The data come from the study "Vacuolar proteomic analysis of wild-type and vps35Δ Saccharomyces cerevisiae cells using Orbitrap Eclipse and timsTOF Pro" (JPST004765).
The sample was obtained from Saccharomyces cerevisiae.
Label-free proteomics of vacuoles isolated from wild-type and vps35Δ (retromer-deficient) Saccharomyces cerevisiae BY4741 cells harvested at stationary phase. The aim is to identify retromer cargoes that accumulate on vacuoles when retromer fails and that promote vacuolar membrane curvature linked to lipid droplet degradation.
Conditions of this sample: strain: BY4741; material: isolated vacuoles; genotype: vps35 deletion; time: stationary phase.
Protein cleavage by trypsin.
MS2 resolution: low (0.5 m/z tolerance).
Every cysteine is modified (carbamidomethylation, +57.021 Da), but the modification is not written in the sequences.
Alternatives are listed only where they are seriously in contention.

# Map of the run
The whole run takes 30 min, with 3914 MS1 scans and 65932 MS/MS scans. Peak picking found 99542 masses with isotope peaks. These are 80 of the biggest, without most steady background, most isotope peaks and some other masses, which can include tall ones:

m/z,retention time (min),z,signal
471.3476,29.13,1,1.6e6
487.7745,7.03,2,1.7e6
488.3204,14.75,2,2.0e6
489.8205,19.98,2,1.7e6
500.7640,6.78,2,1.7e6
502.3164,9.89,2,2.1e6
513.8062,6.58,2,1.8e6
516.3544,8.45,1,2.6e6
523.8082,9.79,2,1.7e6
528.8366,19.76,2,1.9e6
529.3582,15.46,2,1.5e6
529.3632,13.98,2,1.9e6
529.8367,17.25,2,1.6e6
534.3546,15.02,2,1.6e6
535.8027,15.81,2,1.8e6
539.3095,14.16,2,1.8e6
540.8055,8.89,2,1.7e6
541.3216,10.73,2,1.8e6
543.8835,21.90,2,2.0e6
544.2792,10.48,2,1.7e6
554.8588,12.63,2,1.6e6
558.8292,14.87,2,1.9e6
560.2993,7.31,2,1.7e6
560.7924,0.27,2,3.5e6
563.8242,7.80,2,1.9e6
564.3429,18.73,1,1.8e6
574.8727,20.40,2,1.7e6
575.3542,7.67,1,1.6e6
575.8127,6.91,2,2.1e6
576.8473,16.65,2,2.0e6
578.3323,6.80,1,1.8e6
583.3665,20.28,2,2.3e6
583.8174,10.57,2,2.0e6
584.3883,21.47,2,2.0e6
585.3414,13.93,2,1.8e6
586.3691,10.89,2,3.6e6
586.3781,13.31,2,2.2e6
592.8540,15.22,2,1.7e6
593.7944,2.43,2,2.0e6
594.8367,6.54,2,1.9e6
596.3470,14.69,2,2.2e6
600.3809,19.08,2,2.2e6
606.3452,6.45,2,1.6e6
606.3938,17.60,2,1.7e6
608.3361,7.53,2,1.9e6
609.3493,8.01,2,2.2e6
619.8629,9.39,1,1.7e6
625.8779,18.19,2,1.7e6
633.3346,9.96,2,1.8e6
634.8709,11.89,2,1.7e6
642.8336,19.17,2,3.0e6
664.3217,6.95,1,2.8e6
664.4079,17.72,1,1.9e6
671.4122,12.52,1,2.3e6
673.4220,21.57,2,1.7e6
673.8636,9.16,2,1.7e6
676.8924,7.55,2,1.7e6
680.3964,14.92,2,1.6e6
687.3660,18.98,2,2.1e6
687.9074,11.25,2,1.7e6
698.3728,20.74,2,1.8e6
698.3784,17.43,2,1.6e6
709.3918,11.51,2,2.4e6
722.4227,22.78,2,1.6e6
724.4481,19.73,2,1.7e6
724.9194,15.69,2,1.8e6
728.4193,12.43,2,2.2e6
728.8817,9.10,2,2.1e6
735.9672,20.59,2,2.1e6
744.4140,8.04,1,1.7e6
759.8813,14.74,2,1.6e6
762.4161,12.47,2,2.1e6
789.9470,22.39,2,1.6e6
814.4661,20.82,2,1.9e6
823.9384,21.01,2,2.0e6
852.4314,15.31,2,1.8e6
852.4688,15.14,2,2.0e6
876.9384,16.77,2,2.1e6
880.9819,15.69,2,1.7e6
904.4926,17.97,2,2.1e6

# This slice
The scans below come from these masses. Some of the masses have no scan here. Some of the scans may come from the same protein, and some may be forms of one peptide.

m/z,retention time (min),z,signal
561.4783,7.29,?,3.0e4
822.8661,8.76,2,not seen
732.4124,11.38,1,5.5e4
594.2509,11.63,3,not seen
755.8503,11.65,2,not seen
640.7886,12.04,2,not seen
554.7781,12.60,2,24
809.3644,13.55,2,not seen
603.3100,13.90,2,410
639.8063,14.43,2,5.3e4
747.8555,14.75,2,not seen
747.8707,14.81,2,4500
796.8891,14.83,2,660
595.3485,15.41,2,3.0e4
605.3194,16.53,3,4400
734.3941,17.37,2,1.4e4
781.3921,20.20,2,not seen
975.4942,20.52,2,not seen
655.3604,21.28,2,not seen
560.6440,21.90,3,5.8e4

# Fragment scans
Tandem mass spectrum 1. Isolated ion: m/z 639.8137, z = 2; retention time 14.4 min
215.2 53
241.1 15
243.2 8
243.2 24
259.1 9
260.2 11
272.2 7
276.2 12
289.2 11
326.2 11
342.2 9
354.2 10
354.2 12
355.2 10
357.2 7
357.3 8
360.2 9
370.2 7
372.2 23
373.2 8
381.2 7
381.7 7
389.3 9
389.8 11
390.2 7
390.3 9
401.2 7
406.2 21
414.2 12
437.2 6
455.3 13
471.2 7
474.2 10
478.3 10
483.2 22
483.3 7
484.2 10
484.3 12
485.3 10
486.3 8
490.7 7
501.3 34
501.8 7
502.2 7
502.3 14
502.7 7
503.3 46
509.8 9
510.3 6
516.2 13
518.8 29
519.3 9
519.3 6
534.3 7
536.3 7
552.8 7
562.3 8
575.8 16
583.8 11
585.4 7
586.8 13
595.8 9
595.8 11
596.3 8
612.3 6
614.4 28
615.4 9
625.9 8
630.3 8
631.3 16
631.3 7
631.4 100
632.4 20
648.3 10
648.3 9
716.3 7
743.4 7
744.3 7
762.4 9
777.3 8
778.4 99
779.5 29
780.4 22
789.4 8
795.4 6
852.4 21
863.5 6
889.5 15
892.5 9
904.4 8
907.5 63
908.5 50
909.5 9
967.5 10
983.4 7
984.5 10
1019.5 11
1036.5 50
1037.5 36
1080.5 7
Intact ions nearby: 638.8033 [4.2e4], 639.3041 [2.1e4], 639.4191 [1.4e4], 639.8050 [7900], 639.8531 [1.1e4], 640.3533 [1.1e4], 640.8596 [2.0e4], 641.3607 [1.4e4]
Proposed peptide: ELEEFQNEIK - confident
From: Biogenesis of lysosome-related organelles complex 1 subunit BLI1 (BLI1, P35727)
Fragment matches:
a_2	215.2
b_2	243.2
y_2	260.2
b_3-H2O	354.2
b_3	372.2
b_3 iso1	373.2
y_3	389.3
y_6^2	389.8
b_4-H2O	483.2
b_4	501.3
y_4	503.3
y_8^2	518.8
y_5-NH3	614.4
y_5-NH3 iso1	615.4
b_5-H2O	630.3
y_5	631.4
y_5 iso1	632.4
b_5	648.3
y_6	778.4
y_6 iso1	779.5
y_7-H2O	889.5
y_7	907.5
b_8	1019.5
y_8	1036.5
y_8 iso1	1037.5

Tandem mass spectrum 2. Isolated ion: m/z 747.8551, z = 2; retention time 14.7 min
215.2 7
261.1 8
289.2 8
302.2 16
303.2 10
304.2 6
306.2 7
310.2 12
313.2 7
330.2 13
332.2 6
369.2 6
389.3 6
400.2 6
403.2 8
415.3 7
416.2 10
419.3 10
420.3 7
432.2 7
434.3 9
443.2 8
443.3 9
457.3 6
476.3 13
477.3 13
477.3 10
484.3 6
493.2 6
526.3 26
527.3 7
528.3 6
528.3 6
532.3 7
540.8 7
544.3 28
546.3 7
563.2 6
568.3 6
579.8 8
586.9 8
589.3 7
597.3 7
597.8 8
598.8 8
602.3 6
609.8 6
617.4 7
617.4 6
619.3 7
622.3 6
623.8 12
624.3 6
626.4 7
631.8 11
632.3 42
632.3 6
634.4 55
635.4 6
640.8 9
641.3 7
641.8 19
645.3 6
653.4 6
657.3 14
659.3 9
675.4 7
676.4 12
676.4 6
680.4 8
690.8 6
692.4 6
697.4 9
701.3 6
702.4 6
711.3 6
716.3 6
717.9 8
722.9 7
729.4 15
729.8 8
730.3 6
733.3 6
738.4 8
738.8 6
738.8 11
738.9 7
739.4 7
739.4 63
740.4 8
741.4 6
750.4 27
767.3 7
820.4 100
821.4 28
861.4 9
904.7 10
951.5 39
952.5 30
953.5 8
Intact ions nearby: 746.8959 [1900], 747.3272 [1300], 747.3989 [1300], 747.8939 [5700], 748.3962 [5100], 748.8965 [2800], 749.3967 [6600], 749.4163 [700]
Proposed peptide: TLSNQMADSAGLMR - confident
From: Vacuolar protein-sorting-associated protein 24 (VPS24, P36095)
Fragment matches:
b_2	215.2
y_2-NH3	289.2
b_3	302.2
y_2	306.2
b_4	416.2
y_3	419.3
y_4	476.3
b_5-H2O	526.3
b_5	544.3
y_6-NH3	617.4
y_6	634.4
y_6 iso1	635.4
y_12^2	640.8
b_6-H2O	657.3
b_6	675.4
y_13^2	697.4
b_7-NH3	729.4
parent-H2O^2	738.8
y_8	820.4
y_8 iso1	821.4
b_8	861.4
y_9	951.5
y_9 iso1	952.5

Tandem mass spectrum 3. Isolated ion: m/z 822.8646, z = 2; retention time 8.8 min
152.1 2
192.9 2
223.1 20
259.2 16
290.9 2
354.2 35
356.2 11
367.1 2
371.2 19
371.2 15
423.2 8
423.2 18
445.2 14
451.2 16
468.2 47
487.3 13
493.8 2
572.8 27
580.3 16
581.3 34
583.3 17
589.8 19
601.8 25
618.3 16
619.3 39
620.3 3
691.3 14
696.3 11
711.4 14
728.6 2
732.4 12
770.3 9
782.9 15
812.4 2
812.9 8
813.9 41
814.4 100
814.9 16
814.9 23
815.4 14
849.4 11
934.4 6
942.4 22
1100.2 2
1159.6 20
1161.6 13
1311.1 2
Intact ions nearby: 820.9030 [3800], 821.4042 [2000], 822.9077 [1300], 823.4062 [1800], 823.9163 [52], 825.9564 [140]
Proposed peptide: QELDPQSDNPSSEAK - fairly confident
From: Zinc finger transcription factor YRR1 (YRR1, Q12172)
Fragment matches:
b_3-NH3	354.2
y_7^2	367.1
b_3	371.2
y_11^2	580.3
b_5	583.3
y_6	618.3
b_6	711.4
y_7	732.4
parent-H2O^2	813.9
y_9	934.4
y_11	1159.6

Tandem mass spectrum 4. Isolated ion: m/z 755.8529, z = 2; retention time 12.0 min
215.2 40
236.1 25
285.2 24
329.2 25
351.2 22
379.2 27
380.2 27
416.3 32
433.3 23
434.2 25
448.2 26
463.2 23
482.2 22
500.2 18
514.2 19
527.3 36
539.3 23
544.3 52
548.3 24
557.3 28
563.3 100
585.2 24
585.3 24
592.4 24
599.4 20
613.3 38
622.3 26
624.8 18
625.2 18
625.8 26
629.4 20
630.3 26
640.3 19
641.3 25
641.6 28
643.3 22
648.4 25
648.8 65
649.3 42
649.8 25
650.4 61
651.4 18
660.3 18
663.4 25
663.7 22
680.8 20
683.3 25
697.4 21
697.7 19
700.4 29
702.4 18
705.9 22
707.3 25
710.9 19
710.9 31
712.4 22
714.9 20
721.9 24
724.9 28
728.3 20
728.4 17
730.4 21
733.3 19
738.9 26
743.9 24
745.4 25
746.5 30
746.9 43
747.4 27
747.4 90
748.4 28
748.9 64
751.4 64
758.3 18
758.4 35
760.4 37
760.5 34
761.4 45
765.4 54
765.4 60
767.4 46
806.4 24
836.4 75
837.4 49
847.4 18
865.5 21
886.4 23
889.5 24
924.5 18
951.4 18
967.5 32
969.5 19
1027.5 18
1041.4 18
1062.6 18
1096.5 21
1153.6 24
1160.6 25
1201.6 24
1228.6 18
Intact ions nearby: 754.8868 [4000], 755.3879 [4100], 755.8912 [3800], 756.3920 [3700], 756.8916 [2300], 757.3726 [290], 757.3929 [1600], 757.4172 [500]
Relative to scan 2, this peptide measures about 16.00 Da heavier. Shared peaks include that scan's b_2, b_4 and b_5. Shifted by that mass, divided by the ion's charge: that scan's y_6 to 650.4, y_8 to 836.4, y_9 to 967.5, y_12^2 to 648.8.
Proposed peptide: TLSNQMADSAGLM(+15.99)R - confident
From: Vacuolar protein-sorting-associated protein 24 (VPS24, P36095)
Fragment matches:
b_2	215.2
b_4	416.3
b_5-NH3	527.3
b_5	544.3
y_10^2	548.3
y_5	563.3
y_12^2	648.8
y_6	650.4
y_6 iso1	651.4
b_7-H2O	728.4
parent-H2O^2	746.9
y_7	765.4
y_8	836.4
y_8 iso1	837.4
y_9	967.5

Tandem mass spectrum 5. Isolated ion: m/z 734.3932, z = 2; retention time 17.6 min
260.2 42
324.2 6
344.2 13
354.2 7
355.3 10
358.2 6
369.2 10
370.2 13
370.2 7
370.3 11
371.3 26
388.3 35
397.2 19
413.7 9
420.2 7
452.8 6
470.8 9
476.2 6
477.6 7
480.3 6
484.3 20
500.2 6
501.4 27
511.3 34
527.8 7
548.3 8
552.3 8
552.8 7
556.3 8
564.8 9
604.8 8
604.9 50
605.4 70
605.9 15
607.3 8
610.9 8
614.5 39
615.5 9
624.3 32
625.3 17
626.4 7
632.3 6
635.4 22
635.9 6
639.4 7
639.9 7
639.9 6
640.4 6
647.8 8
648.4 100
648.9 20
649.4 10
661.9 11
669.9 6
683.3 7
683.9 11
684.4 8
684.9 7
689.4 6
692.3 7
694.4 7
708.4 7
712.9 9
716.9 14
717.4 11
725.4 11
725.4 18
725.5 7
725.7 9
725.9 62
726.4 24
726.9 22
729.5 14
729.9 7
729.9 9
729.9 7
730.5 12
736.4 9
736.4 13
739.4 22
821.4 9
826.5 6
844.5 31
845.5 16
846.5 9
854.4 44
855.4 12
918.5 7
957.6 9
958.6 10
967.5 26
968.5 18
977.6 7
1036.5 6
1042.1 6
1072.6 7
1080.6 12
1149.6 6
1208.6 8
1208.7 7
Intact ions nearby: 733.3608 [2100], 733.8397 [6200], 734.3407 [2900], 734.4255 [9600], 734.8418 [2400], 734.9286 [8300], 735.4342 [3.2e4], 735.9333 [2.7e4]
Proposed peptide: TASHNIDDILQLK - confident
From: Dolichyl-diphosphooligosaccharide--protein glycosyltransferase subunit OST6 (OST6, Q03723)
Fragment matches:
y_2	260.2
a_4	369.2
y_3-H2O or b_7^2	370.2
y_3-NH3	371.3
y_3	388.3
b_4	397.2
b_9^2 or y_4-NH3	484.3
y_4	501.4
b_5	511.3
y_10^2 or b_11^2	604.8
b_6-NH3	607.3
y_5	614.5
y_5 iso1	615.5
b_6	624.3
b_6 iso1	625.3
y_11^2	648.4
y_12^2	683.9
parent-H2O^2	725.4
y_6	729.5
b_7	739.4
y_7	844.5
y_7 iso1	845.5
b_8	854.4
b_8 iso1	855.4
y_8	957.6
b_9	967.5
b_9 iso1	968.5
b_10	1080.6
b_11 or y_10	1208.6

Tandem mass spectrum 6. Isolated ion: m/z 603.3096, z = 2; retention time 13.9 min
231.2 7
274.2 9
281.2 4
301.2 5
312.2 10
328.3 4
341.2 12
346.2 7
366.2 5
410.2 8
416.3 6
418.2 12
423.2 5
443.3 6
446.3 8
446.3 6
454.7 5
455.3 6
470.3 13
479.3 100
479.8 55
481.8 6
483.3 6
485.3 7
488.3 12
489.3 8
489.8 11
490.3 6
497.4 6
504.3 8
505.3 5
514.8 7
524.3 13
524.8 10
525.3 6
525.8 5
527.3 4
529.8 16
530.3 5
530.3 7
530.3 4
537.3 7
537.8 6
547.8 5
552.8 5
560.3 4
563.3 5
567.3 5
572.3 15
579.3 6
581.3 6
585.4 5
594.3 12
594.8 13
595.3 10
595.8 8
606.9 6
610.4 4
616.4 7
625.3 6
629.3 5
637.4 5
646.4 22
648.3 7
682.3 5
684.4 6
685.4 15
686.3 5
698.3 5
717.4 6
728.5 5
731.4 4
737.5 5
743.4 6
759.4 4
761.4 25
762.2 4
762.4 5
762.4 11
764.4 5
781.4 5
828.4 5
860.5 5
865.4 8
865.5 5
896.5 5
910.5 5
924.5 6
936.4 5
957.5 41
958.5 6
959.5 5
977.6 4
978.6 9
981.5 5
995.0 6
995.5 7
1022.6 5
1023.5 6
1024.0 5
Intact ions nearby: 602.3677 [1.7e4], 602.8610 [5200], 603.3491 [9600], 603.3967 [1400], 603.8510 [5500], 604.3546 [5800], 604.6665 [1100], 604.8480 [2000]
Proposed peptide: FTPVDGTVDVR - confident
From: Osmosensing histidine protein kinase SLN1 (SLN1, P39928)
Fragment matches:
b_2-H2O	231.2
y_2	274.2
b_3-H2O	328.3
b_3	346.2
y_4-H2O or y_9-H2O^2	470.3
y_9^2	479.3
y_4	488.3
y_10^2	529.8
b_5	560.3
y_5-NH3	572.3
parent-H2O^2	594.3
y_6	646.4
y_7-H2O	743.4
y_7	761.4
y_8	860.5
y_9	957.5
y_9 iso1	958.5

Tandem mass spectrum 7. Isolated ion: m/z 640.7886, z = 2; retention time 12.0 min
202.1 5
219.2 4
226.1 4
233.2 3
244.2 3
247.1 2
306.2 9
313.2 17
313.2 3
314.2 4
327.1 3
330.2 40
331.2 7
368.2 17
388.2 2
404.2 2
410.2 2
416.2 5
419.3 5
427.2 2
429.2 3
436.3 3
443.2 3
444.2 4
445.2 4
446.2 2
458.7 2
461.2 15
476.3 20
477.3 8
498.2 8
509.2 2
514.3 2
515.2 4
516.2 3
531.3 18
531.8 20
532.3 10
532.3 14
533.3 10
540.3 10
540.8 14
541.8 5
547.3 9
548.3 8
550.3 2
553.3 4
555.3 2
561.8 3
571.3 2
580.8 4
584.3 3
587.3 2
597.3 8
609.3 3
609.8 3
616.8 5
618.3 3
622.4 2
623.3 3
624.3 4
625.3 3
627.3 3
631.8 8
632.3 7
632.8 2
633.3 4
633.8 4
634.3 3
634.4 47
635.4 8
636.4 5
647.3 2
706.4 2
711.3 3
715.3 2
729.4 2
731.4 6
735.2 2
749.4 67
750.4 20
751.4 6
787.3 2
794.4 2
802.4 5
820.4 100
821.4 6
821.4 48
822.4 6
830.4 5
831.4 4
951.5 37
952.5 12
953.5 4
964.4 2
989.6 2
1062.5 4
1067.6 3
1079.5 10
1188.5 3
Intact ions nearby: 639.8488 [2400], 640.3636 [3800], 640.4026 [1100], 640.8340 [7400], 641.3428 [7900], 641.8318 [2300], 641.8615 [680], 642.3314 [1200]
Relative to scan 2, the neutral mass is about 214.13 Da lighter. Recurring here: that scan's y_2, y_3, y_4, y_6, y_8 and y_9. Moved by the same mass: that scan's b_4 to 202.1 (b_2 here), b_5 to 330.2 (b_3 here), b_6 to 461.2 (b_4 here), b_8 to 647.3 (b_6 here).
Proposed peptide: SNQMADSAGLMR - confident
From: Vacuolar protein-sorting-associated protein 24 (VPS24, P36095)
Fragment matches:
b_2	202.1
y_2	306.2
b_3-NH3	313.2
b_3	330.2
y_3	419.3
b_4-H2O	443.2
b_4-NH3	444.2
b_4	461.2
y_4	476.3
y_4 iso1	477.3
b_5-H2O	514.3
b_5-NH3	515.2
y_10-H2O^2	531.3
b_5	532.3
y_10^2	540.3
y_5	547.3
parent-H2O^2	631.8
y_6	634.4
y_6 iso1	635.4
b_6	647.3
y_7-H2O	731.4
y_7	749.4
y_7 iso1	750.4
b_8-H2O	787.3
y_8-H2O	802.4
y_8	820.4
y_8 iso1	821.4
y_9	951.5
y_9 iso1	952.5
y_10-NH3	1062.5
y_10	1079.5

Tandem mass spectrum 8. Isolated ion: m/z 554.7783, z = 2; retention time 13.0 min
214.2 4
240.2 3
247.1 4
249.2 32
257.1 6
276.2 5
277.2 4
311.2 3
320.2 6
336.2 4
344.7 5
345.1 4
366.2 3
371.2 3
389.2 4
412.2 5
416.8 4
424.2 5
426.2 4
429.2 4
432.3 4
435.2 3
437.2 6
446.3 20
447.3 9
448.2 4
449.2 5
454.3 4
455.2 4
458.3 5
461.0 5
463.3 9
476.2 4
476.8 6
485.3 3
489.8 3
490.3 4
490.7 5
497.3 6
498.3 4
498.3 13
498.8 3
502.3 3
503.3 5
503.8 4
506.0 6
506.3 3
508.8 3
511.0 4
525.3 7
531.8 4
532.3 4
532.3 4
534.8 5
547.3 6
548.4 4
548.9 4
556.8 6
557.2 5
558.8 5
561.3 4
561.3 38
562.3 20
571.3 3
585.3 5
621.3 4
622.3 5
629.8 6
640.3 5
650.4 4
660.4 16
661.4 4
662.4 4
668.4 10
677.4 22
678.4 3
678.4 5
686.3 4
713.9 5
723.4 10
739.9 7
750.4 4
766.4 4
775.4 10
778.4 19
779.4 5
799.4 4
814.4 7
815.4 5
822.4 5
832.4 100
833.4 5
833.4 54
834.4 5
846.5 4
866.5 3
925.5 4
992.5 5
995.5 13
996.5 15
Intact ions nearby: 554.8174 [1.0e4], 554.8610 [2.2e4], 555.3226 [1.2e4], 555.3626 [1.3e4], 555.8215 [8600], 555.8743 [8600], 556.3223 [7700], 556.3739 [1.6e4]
Proposed peptide: LYGDVN(+0.98)GLEK - fairly confident
From: Protein disulfide isomerase MPD2 (MPD2, Q99316)
Fragment matches:
a_2	249.2
y_2	276.2
y_3-H2O	371.2
y_3	389.2
y_4	446.3
b_4	449.2
y_9^2	498.3
y_5	561.3
y_6	660.4
y_6 iso1	661.4
y_7	775.4
y_8-H2O	814.4
y_8	832.4
y_9	995.5

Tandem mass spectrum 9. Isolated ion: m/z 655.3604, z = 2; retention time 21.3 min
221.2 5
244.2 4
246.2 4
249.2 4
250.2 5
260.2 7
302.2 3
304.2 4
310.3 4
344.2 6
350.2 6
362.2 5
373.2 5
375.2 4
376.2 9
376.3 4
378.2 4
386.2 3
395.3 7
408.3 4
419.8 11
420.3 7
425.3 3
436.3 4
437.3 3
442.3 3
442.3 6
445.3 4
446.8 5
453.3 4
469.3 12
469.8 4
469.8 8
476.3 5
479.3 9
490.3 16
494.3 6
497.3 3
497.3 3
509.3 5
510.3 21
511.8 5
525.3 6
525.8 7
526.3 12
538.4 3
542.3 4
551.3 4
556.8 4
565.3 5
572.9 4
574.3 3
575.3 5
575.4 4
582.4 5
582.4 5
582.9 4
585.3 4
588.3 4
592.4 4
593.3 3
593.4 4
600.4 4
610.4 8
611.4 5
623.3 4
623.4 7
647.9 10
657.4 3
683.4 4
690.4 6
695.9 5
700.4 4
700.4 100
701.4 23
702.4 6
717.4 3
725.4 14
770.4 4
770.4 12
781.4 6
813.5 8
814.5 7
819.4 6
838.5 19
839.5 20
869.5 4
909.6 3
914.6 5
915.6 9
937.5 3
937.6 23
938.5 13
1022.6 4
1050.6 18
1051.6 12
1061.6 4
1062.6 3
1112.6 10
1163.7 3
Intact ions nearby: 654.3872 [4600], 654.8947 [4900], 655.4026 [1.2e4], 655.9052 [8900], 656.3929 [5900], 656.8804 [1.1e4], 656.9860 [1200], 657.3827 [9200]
Proposed peptide: FTFTLPLNQTK - fairly confident
From: Osmosensing histidine protein kinase SLN1 (SLN1, P39928)
Fragment matches:
a_2	221.2
b_2	249.2
y_3	376.2
b_3-H2O	378.2
a_4	469.3
b_4-H2O	479.3
y_4	490.3
b_4	497.3
y_5-H2O	585.3
b_5-H2O	592.4
b_5	610.4
y_6-NH3	683.4
y_6	700.4
y_6 iso1	701.4
y_7	813.5
y_8	914.6
y_9	1061.6
b_9	1062.6
b_10	1163.7

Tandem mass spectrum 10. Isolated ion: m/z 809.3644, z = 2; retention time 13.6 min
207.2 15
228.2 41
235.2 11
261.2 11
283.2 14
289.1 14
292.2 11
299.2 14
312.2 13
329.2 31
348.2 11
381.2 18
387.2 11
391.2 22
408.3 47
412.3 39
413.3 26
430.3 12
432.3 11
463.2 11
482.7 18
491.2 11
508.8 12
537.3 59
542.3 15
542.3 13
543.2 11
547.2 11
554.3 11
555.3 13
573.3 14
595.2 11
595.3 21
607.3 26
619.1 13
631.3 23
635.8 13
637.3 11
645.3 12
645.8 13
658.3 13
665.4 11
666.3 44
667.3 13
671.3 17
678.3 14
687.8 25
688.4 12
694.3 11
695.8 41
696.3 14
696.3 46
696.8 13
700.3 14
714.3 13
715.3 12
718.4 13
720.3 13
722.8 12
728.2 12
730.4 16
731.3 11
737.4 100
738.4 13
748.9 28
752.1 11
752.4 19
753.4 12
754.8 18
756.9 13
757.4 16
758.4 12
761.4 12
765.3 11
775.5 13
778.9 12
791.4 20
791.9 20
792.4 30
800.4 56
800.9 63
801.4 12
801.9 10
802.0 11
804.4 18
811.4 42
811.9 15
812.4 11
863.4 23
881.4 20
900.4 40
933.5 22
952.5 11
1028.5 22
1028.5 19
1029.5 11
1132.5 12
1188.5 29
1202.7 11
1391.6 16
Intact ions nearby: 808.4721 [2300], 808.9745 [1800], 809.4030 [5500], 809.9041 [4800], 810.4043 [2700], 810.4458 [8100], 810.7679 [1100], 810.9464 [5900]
Proposed peptide: NLTTCQYAEEFNK - confident
From: Zinc finger transcription factor YRR1 (YRR1, Q12172)
Fragment matches:
b_2	228.2
y_2	261.2
b_3-NH3	312.2
b_3	329.2
y_3-NH3	391.2
y_3	408.3
b_4-H2O	412.3
b_4	430.3
y_4	537.3
b_5-NH3	573.3
y_10^2	645.3
y_5	666.3
y_5 iso1	667.3
y_11^2	695.8
b_6-H2O	700.3
b_6	718.4
y_6	737.4
y_6 iso1	738.4
y_12^2	752.4
parent-H2O^2	800.4
b_7-H2O	863.4
b_7	881.4
y_7	900.4
b_8	952.5
y_8	1028.5
y_9	1188.5

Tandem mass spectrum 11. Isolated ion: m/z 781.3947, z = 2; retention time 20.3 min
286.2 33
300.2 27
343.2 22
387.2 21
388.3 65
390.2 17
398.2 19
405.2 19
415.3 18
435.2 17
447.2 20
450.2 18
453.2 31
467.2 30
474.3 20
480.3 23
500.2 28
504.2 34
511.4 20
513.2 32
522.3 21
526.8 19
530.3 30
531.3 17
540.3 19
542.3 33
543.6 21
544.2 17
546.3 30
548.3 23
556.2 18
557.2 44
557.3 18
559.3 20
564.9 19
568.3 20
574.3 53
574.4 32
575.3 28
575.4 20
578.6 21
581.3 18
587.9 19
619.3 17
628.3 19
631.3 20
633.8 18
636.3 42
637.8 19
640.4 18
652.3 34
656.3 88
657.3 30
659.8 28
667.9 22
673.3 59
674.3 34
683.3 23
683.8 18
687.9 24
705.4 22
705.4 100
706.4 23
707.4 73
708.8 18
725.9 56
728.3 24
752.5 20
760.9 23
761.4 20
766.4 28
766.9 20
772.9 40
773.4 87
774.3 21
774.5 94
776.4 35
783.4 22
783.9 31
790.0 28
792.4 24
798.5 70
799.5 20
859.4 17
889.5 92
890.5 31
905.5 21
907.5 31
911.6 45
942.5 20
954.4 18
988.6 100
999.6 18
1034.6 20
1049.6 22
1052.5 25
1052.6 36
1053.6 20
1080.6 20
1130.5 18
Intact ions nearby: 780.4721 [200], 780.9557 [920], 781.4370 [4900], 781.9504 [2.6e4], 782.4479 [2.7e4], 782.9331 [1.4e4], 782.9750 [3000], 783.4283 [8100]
Proposed peptide: SADNWVDSLSVIQK - fairly confident
From: Osmosensing histidine protein kinase SLN1 (SLN1, P39928)
Fragment matches:
y_3	388.3
a_5	546.3
b_5-H2O	556.2
b_5-NH3	557.2
b_5	574.3
y_5	574.4
y_10^2	587.9
b_6-NH3	656.3
b_6-NH3 iso1	657.3
b_6	673.3
b_6 iso1	674.3
y_7	774.5
y_8	889.5
y_8 iso1	890.5
y_9	988.6

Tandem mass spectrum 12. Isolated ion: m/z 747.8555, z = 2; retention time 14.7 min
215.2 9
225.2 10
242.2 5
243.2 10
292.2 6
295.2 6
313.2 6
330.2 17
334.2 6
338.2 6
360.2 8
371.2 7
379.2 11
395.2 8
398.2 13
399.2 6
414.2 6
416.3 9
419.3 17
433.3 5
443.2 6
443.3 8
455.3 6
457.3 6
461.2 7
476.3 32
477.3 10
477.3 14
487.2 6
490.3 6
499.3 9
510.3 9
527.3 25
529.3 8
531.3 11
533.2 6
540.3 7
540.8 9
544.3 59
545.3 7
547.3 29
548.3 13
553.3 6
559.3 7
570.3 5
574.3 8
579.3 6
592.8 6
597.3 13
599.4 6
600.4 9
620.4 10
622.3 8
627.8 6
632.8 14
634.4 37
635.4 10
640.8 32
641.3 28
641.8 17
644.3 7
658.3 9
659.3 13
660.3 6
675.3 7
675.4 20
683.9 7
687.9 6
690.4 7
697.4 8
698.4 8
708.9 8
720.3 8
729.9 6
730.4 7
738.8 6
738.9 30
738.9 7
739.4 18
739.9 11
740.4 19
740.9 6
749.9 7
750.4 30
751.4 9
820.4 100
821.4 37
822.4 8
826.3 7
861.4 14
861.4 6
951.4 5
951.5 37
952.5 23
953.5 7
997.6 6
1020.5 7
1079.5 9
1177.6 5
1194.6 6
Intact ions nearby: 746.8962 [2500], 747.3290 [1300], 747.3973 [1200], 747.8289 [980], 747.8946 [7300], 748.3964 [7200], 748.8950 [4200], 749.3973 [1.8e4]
The same precursor as scan 2 and at about the same time. Shared peaks include scan 2's b_8, y_3, y_4, y_6, y_8, y_9, y_12^2 and y_13^2.
Proposed peptide: TLSNQMADSAGLMR - confident
From: Vacuolar protein-sorting-associated protein 24 (VPS24, P36095)
Fragment matches:
b_2	215.2
b_4-H2O	398.2
b_4	416.3
y_3	419.3
y_4	476.3
y_4 iso1	477.3
b_5-NH3	527.3
y_5-H2O	529.3
y_10^2	540.3
b_5	544.3
b_5 iso1	545.3
y_5	547.3
y_5 iso1	548.3
y_11^2	597.3
y_6	634.4
y_6 iso1	635.4
y_12^2	640.8
b_6-NH3	658.3
b_6	675.4
y_13^2	697.4
parent-H2O^2	738.9
y_8	820.4
y_8 iso1	821.4
b_8	861.4
y_9	951.5
y_9 iso1	952.5
y_10	1079.5

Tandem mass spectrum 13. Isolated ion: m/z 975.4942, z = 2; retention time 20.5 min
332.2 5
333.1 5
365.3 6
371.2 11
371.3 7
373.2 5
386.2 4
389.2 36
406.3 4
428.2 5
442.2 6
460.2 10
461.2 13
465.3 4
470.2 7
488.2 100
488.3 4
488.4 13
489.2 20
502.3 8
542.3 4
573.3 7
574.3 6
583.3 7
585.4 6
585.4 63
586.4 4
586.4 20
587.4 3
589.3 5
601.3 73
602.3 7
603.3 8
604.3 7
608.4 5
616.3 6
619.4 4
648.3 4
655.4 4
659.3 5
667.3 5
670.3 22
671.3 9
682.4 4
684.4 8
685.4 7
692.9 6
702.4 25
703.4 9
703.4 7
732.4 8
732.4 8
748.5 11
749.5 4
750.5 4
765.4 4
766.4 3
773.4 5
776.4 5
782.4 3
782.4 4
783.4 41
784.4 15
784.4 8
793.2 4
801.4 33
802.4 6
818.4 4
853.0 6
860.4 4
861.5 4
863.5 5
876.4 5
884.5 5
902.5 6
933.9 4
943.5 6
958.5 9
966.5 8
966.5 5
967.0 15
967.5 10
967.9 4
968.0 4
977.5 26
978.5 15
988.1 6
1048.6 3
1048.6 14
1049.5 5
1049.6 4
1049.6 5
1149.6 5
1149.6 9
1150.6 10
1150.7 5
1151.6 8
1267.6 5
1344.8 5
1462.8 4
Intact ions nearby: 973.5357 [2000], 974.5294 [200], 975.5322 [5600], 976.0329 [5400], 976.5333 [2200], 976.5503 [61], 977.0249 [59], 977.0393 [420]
Proposed peptide: DDTGVITVTADNYPLLSR - confident
From: Dolichyl-diphosphooligosaccharide--protein glycosyltransferase subunit OST6 (OST6, Q03723)
Fragment matches:
b_3	332.2
b_4-H2O	371.2
b_4	389.2
a_5	460.2
b_5-H2O	470.2
b_5	488.2
y_4	488.4
a_6	573.3
b_6-H2O	583.3
y_5	585.4
y_5 iso1	586.4
b_6	601.3
b_6 iso1	602.3
b_7-H2O	684.4
b_7	702.4
b_7 iso1	703.4
y_6	748.5
y_6 iso1	749.5
a_8	773.4
b_8-H2O	783.4
b_8-H2O iso1	784.4
b_8	801.4
b_8 iso1	802.4
b_9-H2O	884.5
b_9	902.5
y_8	977.5
y_8 iso1	978.5
y_9	1048.6
y_9 iso1	1049.5
y_10	1149.6

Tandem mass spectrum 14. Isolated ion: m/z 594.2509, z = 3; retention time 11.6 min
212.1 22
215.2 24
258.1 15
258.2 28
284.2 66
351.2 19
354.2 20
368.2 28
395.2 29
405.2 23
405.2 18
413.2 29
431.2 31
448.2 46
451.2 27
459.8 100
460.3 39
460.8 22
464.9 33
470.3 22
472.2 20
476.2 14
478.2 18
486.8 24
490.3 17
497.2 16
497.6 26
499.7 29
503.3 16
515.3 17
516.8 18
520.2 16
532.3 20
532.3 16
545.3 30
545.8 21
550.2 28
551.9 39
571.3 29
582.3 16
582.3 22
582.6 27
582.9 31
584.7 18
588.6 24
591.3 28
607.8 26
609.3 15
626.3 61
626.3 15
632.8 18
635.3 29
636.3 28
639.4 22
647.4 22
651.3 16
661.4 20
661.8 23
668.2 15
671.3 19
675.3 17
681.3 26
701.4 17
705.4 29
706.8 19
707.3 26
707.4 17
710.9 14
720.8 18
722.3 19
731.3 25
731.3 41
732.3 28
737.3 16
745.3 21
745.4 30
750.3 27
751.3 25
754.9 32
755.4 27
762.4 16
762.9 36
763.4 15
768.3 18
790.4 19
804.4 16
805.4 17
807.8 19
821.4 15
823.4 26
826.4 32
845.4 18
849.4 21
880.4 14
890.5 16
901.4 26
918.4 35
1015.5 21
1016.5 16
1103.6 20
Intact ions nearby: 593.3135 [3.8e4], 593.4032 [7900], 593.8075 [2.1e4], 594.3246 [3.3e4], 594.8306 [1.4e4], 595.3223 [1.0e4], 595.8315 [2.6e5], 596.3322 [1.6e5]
Proposed peptide: QEICSMNPNYMEHK - confident
From: Serine/threonine-protein kinase RIM11/MSD1 (RIM11, P38615)
Fragment matches:
b_2	258.2
y_2	284.2
b_3-NH3 or y_5^2	354.2
y_3	413.2
y_7^2	459.8
y_8^2	516.8
y_13^3	551.9
y_9^2	582.6
y_5	707.3
b_6-H2O	731.3
y_12^2	762.4
y_6	821.4
y_7	918.4

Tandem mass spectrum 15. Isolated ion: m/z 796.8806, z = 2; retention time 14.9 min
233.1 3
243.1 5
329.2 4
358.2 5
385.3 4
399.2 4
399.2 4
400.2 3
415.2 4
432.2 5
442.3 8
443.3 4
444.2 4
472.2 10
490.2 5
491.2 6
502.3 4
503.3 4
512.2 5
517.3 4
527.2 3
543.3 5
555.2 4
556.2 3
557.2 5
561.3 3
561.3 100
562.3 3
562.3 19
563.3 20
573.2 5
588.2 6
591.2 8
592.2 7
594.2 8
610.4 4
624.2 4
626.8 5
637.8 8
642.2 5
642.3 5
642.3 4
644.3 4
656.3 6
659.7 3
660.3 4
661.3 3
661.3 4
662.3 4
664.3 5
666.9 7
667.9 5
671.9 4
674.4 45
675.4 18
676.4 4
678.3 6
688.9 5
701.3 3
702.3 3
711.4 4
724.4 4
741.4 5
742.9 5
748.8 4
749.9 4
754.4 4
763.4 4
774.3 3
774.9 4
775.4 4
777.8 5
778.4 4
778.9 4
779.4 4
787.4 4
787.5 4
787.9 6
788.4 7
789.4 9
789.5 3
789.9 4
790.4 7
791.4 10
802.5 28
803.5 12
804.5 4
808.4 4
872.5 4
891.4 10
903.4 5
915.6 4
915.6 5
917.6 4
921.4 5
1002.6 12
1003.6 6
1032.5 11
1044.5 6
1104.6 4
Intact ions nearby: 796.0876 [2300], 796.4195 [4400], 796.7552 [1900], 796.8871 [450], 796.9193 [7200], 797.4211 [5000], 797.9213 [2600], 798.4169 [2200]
Proposed peptide: EMNDTSLQLPSTTR - confident
From: Uncharacterized membrane protein YMR253C (YMR253C, Q04835)
Fragment matches:
a_2	233.1
b_2-H2O	243.1
b_3-NH3	358.2
b_4-H2O	472.2
b_4	490.2
y_5	561.3
y_5 iso1	562.3
a_5	563.3
b_5-H2O	573.2
b_5	591.2
b_6-H2O	660.3
y_6	674.4
y_6 iso1	675.4
b_6	678.3
b_7-NH3	774.3
b_7	791.4
y_7	802.5
y_7 iso1	803.5
a_8	891.4
y_8	915.6
y_9	1002.6
y_9 iso1	1003.6
b_9	1032.5

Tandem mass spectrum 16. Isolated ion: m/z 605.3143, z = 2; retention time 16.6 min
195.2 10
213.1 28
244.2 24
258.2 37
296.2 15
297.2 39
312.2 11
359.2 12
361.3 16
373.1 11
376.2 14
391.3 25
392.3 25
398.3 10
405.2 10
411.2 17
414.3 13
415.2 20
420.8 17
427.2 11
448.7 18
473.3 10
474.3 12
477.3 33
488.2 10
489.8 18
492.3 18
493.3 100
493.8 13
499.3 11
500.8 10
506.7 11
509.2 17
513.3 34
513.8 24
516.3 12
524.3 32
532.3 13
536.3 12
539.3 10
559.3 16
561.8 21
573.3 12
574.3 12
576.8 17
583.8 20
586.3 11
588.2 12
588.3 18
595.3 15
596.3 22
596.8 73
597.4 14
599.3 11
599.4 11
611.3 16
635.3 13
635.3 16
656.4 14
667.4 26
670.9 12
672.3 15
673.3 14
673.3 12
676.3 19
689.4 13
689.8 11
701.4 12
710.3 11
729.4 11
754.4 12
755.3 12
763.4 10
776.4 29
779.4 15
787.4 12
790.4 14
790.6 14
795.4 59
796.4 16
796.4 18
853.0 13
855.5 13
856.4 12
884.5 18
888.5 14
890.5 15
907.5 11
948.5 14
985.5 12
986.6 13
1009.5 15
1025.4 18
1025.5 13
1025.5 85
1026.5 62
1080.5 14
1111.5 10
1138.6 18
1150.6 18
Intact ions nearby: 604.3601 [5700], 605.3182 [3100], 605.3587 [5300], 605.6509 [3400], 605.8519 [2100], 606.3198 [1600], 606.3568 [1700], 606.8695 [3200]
Proposed peptide: AITEQEFMIK - tentative
From: Protein-toxin resistance protein KTD1 (KTD1, P39548), if the peptide is right
Fragment matches:
a_3	258.2
y_3	391.3
b_4	415.2
y_8^2	513.3
parent-H2O^2	596.3
y_5	667.4
b_6	672.3
y_6	795.4
y_6 iso1	796.4
y_7-NH3	907.5
y_8	1025.5
y_8 iso1	1026.5
y_9	1138.6

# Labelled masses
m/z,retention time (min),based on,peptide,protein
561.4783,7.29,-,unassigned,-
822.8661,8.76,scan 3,QELDPQSDNPSSEAK,YRR1
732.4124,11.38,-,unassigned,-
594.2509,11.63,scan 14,QEICSMNPNYMEHK,RIM11
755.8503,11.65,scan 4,TLSNQMADSAGLM(+15.99)R,VPS24
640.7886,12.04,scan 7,SNQMADSAGLMR,VPS24
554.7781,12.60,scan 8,LYGDVN(+0.98)GLEK,MPD2
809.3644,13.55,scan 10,NLTTCQYAEEFNK,YRR1
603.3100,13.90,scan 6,FTPVDGTVDVR,SLN1
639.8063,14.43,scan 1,ELEEFQNEIK,BLI1
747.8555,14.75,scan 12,TLSNQMADSAGLMR,VPS24
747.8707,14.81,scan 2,TLSNQMADSAGLMR,VPS24
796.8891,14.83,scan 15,EMNDTSLQLPSTTR,YMR253C
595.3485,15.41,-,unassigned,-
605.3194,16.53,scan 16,AITEQEFMIK (uncertain),"KTD1, if the peptide is right"
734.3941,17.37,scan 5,TASHNIDDILQLK,OST6
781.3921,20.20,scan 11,SADNWVDSLSVIQK,SLN1
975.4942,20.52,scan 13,DDTGVITVTADNYPLLSR,OST6
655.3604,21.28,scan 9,FTFTLPLNQTK,SLN1
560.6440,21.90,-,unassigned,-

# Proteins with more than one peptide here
- Scans 2, 4, 7 and 12: 2 peptides of Vacuolar protein-sorting-associated protein 24 (VPS24, P36095). These scans cover residues 100-113 of its 224 residues.
- Scans 3 and 10: 2 peptides of Zinc finger transcription factor YRR1 (YRR1, Q12172). These scans cover residues 78-90 and 721-735 of its 810 residues.
- Scans 5 and 13: 2 peptides of Dolichyl-diphosphooligosaccharide--protein glycosyltransferase subunit OST6 (OST6, Q03723). These scans cover residues 25-55 of its 332 residues.
- Scans 6, 9 and 11: 3 peptides of Osmosensing histidine protein kinase SLN1 (SLN1, P39928). These scans cover residues 102-115, 699-709 and 920-930 of its 1220 residues.